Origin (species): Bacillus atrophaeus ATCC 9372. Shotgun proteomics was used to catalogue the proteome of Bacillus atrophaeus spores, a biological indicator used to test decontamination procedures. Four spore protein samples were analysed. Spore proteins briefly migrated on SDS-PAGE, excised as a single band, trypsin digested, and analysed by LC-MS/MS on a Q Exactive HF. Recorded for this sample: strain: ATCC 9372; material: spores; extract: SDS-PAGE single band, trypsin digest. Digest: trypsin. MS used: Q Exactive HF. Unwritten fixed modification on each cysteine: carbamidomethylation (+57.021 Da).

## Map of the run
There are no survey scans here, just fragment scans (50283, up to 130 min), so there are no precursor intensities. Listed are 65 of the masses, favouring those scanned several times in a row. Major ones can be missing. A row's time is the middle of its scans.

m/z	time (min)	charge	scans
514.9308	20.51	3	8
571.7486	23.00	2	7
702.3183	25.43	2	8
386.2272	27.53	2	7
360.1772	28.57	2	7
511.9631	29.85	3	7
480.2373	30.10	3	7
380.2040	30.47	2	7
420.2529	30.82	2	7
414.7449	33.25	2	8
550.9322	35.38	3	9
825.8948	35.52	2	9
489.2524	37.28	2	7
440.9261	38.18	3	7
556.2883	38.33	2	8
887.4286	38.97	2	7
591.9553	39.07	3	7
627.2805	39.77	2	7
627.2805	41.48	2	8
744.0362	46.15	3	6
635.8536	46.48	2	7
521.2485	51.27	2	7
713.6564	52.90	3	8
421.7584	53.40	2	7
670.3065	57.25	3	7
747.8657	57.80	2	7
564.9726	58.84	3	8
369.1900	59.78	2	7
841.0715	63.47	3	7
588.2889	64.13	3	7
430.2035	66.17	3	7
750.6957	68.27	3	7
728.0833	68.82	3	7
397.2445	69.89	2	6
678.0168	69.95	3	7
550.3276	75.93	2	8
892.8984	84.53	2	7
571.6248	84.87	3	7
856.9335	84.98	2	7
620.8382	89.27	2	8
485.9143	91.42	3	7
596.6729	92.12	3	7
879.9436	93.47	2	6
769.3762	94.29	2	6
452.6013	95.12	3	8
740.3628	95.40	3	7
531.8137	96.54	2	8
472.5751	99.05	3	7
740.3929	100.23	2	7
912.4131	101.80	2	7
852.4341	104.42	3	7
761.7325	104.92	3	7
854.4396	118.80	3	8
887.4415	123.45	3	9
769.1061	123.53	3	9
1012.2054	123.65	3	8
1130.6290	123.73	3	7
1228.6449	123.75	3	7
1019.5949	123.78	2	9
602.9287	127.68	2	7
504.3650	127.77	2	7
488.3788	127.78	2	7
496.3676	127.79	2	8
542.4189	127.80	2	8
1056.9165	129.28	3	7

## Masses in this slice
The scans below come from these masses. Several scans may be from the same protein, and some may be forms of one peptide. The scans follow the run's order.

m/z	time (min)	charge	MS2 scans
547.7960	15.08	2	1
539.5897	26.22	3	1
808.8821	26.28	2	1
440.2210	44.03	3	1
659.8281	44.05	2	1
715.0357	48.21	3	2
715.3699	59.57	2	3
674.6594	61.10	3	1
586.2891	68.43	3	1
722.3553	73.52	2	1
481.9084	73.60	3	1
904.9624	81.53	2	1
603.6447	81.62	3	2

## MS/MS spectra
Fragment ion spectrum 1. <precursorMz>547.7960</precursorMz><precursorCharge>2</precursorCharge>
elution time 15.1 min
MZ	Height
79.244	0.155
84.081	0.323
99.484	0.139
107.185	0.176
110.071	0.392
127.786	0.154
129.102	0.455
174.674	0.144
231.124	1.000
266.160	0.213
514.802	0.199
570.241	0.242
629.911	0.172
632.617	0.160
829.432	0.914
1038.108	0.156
Ion assignments:
K-NH3 immonium 84.08
H immonium 110.07
y1-H2O 129.10
b2 266.16
PVEED internal 570.24
y7 829.43
Peptide: KHPVEEDLK
Assignment confidence: toss-up
Alternative assignments: -
From: YthA (BATR1942_13150, A0ABM5M0K8), if the peptide is right

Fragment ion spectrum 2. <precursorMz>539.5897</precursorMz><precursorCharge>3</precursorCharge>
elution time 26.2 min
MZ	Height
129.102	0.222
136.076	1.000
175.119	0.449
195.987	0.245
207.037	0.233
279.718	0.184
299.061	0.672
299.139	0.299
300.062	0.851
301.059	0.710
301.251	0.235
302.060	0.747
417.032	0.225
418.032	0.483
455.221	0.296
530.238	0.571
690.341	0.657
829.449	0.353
Ion assignments:
Y immonium 136.08
y1 175.12
a2 299.14
b3 455.22
y6 690.34
Peptide: YYKDQTQSEVAER
Assignment confidence: very likely
Alternative assignments: -
From: RNA polymerase sigma factor (BATR1942_10005, A0ABN3ZBG1)

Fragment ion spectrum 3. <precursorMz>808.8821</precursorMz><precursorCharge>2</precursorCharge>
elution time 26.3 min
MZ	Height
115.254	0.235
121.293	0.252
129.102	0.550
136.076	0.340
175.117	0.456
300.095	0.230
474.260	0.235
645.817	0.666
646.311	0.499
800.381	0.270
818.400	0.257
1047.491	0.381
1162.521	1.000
Ion assignments:
Y immonium 136.08
y1 175.12
y4 474.26
y11^2 645.82
precursor-NH3^2 800.38
y7 818.40
y9 1047.49
y10 1162.52
Peptide: YYKDQTQSEVAER
Assignment confidence: near certain
Alternative assignments: -
From: RNA polymerase sigma factor (BATR1942_10005, A0ABN3ZBG1)

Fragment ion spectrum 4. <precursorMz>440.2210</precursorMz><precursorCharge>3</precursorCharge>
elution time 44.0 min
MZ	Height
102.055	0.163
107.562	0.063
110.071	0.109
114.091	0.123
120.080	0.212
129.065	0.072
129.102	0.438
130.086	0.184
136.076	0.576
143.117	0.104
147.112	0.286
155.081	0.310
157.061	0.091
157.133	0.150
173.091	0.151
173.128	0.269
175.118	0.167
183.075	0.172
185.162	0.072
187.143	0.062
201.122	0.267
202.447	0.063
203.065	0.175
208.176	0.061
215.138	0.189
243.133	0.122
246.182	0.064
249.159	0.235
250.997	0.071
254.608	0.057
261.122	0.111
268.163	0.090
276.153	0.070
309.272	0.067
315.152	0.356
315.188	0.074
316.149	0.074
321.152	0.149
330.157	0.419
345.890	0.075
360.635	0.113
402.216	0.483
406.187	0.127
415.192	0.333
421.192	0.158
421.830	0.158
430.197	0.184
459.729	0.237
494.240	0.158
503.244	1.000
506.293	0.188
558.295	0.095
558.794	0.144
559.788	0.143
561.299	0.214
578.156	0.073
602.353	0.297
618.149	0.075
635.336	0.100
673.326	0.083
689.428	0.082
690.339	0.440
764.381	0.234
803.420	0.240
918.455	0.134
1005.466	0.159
Ion assignments:
a1 102.06
y1-H2O 129.10
y1-NH3 130.09
y1 147.11
a2 173.09
b2-H2O 183.08
y2 276.15
ISD internal 316.15
y6^2 402.22
EER internal 415.19
y7^2 459.73
y8-H2O^2 494.24
y8^2 503.24
y9^2 559.79
y4 561.30
y5-NH3 673.33
y5 690.34
y6 803.42
y7 918.46
y8 1005.47
Peptide: EAISDLEEREK
Assignment confidence: near certain
Alternative assignments: -
From: RNA polymerase sigma factor (BATR1942_10005, A0ABN3ZBG1)

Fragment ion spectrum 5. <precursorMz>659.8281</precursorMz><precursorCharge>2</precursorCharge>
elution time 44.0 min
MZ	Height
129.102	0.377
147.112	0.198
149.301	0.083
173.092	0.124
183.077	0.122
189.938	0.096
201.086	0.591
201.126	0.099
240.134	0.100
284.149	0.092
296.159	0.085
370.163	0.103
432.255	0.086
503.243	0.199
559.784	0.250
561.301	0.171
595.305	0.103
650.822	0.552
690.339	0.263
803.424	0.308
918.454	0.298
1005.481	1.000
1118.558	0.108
The same neutral mass as scan 4, at another charge and at about the same time. The peaks in common include that scan's y1, y4, y5, y6, y7, y8, y8^2 and y9^2.
Ion assignments:
y1-H2O 129.10
y1 147.11
a2 173.09
b2-H2O 183.08
b2 201.09
b3-H2O 296.16
y3 432.26
y8^2 503.24
y9^2 559.78
y4 561.30
y10^2 595.31
precursor-H2O^2 650.82
y5 690.34
y6 803.42
y7 918.45
y8 1005.48
y9 1118.56
Peptide: EAISDLEEREK
Assignment confidence: near certain
Alternative assignments: -
From: RNA polymerase sigma factor (BATR1942_10005, A0ABN3ZBG1)

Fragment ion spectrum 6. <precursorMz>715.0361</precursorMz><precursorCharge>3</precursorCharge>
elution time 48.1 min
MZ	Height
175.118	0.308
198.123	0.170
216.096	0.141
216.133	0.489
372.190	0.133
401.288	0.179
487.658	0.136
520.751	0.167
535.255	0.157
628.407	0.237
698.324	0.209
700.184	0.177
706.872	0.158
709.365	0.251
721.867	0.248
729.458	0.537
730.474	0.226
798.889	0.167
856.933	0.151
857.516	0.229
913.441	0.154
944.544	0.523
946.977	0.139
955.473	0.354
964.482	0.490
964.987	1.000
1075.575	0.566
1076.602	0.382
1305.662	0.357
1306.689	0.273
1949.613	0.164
Ion assignments: none made
Peptide: no confident match

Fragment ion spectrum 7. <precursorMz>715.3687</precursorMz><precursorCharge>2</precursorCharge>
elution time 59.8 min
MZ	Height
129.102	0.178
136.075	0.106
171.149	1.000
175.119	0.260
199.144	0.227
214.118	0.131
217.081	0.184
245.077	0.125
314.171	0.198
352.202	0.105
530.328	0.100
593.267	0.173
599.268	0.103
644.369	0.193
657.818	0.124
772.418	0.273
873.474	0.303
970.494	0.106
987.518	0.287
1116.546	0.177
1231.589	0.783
Ion assignments:
a2 171.15
y1 175.12
b2 199.14
DE-CO internal 217.08
DE internal 245.08
b3 314.17
y4 530.33
y5 644.37
y6 772.42
y7 873.47
y8-NH3 970.49
y8 987.52
y9 1116.55
y10 1231.59
Peptide: VVDENTQNELLR
Assignment confidence: near certain
Alternative assignments: -
From: YceE (BATR1942_20085, A0ABN3ZM83)

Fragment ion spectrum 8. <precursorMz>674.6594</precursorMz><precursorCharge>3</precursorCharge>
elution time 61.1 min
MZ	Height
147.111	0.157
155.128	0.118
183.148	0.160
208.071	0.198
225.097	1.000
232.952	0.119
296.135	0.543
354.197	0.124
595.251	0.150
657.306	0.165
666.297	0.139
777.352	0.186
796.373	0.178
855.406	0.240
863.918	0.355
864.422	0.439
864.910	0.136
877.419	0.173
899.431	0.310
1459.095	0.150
Ion assignments:
y1 147.11
b2 225.10
b3 296.14
y7 855.41
y16^2 863.92
y16^2+i 864.42
y17^2 899.43
Peptide: SHAPLAIGGFTDANEEKVK, carrying a potassium ion in place of a proton (+37.956 Da) at an undetermined site
Assignment confidence: toss-up
Alternative assignments: -
From: YthA (BATR1942_13150, A0ABM5M0K8), if the peptide is right

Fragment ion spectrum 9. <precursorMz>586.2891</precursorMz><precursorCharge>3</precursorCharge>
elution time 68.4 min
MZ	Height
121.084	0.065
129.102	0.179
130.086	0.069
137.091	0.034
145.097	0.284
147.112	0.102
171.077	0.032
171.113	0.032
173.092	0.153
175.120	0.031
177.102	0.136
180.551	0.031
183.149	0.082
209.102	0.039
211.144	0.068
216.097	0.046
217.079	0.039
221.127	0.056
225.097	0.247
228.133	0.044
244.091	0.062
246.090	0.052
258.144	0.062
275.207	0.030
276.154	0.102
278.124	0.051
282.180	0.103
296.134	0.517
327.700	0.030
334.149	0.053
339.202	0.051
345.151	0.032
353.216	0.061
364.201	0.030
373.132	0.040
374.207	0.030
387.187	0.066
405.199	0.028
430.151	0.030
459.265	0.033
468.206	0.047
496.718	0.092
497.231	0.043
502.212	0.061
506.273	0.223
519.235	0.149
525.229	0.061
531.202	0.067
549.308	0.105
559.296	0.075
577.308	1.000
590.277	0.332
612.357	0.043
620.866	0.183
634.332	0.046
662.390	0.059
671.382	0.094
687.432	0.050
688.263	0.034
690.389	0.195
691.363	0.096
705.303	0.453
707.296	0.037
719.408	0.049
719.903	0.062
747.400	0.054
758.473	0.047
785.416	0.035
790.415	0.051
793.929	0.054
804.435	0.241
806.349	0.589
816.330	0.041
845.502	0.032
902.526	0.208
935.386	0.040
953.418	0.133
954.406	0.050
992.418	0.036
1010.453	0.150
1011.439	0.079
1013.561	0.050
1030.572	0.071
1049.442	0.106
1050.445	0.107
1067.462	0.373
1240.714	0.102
Ion assignments:
y1-H2O 129.10
y1-NH3 130.09
y1 147.11
IG internal 171.11
PL-CO internal 183.15
HA internal 209.10
PL internal 211.14
NE-CO internal 216.10
b2 225.10
IGG internal 228.13
NE internal 244.09
y2-H2O 258.14
y2 276.15
b3-H2O 278.12
APL internal 282.18
b3 296.13
APLA internal 353.22
NEE internal 373.13
b8^2 374.21
y3-H2O 387.19
y3 405.20
y8-H2O^2 468.21
y9-H2O^2 496.72
y4-NH3 502.21
b5 506.27
y4 519.24
y10-H2O^2 525.23
b6-H2O 559.30
b6 577.31
y5 590.28
b7 690.39
y6 705.30
b9 804.44
y7 806.35
y8 953.42
y10-H2O 1049.44
y10-H2O+i 1050.45
y10 1067.46
Peptide: SHAPLAIGGFTDANEEK
Assignment confidence: near certain
Alternative assignments: -
From: YthA (BATR1942_13150, A0ABM5M0K8)

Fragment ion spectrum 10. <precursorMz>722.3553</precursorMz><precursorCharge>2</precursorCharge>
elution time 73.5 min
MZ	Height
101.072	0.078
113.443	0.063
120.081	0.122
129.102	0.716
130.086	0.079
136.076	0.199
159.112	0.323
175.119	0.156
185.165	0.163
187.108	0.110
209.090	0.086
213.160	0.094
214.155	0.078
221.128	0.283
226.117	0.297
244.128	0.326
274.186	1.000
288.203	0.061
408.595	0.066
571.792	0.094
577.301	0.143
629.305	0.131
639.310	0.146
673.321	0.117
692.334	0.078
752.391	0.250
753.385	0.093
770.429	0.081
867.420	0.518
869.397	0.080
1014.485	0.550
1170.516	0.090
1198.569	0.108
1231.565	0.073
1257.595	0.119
Ion assignments:
F immonium 120.08
Y immonium 136.08
a2 159.11
y1 175.12
b2 187.11
DK internal 244.13
y2 274.19
y9^2 571.79
b5 577.30
y10^2 629.31
y5 639.31
b6 692.33
y6 752.39
y7 867.42
y8 1014.49
b10 1170.52
y10 1257.60
Peptide: SVDKFDLSYDVR
Assignment confidence: very likely
Alternative assignments: -
From: RNA polymerase sigma factor (BATR1942_10005, A0ABN3ZBG1)

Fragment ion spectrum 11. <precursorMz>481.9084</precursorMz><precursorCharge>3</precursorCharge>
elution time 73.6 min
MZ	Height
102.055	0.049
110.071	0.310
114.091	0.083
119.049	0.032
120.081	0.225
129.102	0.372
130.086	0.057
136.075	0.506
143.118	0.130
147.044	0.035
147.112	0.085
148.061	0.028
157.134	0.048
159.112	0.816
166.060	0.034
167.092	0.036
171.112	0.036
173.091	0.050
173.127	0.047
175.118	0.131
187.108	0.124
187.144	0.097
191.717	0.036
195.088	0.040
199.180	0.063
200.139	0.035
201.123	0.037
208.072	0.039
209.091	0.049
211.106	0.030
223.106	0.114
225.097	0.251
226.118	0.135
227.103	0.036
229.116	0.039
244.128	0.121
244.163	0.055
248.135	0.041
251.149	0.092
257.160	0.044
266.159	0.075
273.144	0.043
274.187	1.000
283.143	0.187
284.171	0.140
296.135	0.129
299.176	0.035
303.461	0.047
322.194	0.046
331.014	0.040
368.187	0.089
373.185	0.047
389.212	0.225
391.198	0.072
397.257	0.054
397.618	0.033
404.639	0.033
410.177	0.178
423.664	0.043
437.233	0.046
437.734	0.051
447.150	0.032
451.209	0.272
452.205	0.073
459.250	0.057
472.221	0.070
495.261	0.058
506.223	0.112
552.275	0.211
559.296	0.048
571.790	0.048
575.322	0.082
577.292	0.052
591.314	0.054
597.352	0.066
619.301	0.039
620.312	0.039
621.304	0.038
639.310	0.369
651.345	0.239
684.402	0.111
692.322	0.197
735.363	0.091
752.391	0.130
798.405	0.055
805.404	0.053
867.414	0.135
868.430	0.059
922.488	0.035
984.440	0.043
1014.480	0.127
The same neutral mass as scan 10, in a different charge state and at about the same time. Recurring here: scan 10's b6, y1, y2, y5, y6, y7, y8 and y9^2.
Ion assignments:
F immonium 120.08
Y immonium 136.08
a2 159.11
LS-CO internal 173.13
y1 175.12
b2 187.11
LS internal 201.12
DL internal 229.12
DK internal 244.13
y2-NH3 257.16
y2 274.19
y6-NH3^2 368.19
y3 389.21
DKF internal 391.20
DKFD internal 506.22
y4 552.28
y9^2 571.79
b5 577.29
y5-H2O 621.30
y5 639.31
b6 692.32
y6-NH3 735.36
y6 752.39
b7 805.40
y7 867.41
y8 1014.48
Peptide: SVDKFDLSYDVR
Assignment confidence: near certain
Alternative assignments: -
From: RNA polymerase sigma factor (BATR1942_10005, A0ABN3ZBG1)

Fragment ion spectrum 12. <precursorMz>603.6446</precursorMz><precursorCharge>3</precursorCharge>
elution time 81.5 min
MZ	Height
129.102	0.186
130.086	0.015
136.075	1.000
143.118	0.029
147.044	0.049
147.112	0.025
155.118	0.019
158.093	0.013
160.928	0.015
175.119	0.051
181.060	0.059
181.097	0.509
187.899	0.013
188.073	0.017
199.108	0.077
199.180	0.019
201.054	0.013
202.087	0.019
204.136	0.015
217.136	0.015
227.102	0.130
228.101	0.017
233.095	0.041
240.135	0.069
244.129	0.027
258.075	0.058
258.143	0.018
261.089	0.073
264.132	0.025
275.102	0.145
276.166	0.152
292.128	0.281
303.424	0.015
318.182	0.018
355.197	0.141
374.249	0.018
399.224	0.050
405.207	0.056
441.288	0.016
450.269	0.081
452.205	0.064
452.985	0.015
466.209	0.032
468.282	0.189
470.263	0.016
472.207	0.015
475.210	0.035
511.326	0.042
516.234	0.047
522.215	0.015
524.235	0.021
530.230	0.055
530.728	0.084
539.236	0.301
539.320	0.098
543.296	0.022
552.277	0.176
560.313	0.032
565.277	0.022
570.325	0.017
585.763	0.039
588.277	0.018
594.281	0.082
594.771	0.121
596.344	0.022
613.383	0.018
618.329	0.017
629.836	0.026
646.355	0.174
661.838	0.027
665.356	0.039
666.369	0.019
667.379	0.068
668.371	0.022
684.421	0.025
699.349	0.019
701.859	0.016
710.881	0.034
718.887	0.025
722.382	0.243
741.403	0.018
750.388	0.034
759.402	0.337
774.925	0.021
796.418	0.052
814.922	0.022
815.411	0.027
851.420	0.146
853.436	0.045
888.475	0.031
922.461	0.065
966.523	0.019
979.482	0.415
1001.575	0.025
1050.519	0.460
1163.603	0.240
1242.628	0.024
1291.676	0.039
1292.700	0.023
Ion assignments:
Y immonium 136.08
y1-NH3 158.09
y1 175.12
PE-CO internal 199.11
PE internal 227.10
EK-H2O internal 240.14
EK internal 258.14
a2 264.13
b2-NH3 275.10
y2 276.17
b2 292.13
GLF internal 318.18
PEK internal 355.20
y3 405.21
PEKL internal 468.28
PEKLA internal 539.32
y4 552.28
PEKLAG internal 596.34
y12^2 646.36
y5 665.36
y13^2 710.88
y6 722.38
y14-H2O^2 750.39
b6 759.40
y15-NH3^2 814.92
y7 851.42
y8 922.46
y9 979.48
y10 1050.52
y11 1163.60
Peptide: YQPEKLAGAEGLFETR
Assignment confidence: near certain
Alternative assignments: -
From: YthA (BATR1942_13150, A0ABM5M0K8)

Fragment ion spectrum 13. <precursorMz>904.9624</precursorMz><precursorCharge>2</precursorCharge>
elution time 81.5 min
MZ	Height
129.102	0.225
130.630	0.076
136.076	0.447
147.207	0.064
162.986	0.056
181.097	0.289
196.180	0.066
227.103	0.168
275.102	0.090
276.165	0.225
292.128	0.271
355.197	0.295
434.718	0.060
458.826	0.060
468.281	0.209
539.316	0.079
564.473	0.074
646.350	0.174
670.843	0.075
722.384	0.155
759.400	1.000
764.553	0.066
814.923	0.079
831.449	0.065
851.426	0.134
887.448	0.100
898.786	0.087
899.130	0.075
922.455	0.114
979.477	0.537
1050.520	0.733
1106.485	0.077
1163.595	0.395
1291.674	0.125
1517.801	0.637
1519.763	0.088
Same neutral mass as scan 12, at another charge and at about the same time. Recurring here: that scan's y2, y6, y7, y8, y9, y10, y11 and y12^2.
Ion assignments:
Y immonium 136.08
PE internal 227.10
b2-NH3 275.10
y2 276.17
b2 292.13
PEK internal 355.20
PEKL internal 468.28
PEKLA internal 539.32
y12^2 646.35
y6 722.38
b6 759.40
y15-NH3^2 814.92
y7 851.43
b8 887.45
y8 922.46
y9 979.48
y10 1050.52
y11 1163.60
y12 1291.67
y14 1517.80
Peptide: YQPEKLAGAEGLFETR
Assignment confidence: near certain
Alternative assignments: -
From: YthA (BATR1942_13150, A0ABM5M0K8)

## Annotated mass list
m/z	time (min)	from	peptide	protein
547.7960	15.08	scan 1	KHPVEEDLK (uncertain)	YthA (A0ABM5M0K8), if the peptide is right
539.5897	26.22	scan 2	YYKDQTQSEVAER	RNA polymerase sigma factor (A0ABN3ZBG1)
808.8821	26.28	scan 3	YYKDQTQSEVAER	RNA polymerase sigma factor (A0ABN3ZBG1)
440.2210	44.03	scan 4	EAISDLEEREK	RNA polymerase sigma factor (A0ABN3ZBG1)
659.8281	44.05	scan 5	EAISDLEEREK	RNA polymerase sigma factor (A0ABN3ZBG1)
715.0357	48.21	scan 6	unknown	-
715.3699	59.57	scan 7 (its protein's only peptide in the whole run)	VVDENTQNELLR	YceE (A0ABN3ZM83) (rests on one peptide)
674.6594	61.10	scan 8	SHAPLAIGGFTDANEEKVK with a potassium ion in place of a proton (+37.956 Da) (unlocalised) (only a guess)	YthA (A0ABM5M0K8), if the peptide is right
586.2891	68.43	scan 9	SHAPLAIGGFTDANEEK	YthA (A0ABM5M0K8)
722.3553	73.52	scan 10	SVDKFDLSYDVR	RNA polymerase sigma factor (A0ABN3ZBG1)
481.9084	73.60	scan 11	SVDKFDLSYDVR	RNA polymerase sigma factor (A0ABN3ZBG1)
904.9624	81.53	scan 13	YQPEKLAGAEGLFETR	YthA (A0ABM5M0K8)
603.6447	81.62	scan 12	YQPEKLAGAEGLFETR	YthA (A0ABM5M0K8)

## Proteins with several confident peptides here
- Scans 2, 3, 4, 5, 10 and 11: 3 peptides of RNA polymerase sigma factor (BATR1942_10005, A0ABN3ZBG1). These scans cover residues 73-84, 198-208 and 215-227 of its 255 residues.
- Scans 9, 12 and 13: 2 peptides of YthA (BATR1942_13150, A0ABM5M0K8). These scans cover residues 248-280 of its 443 residues. Scans 1 and 8 may belong here too.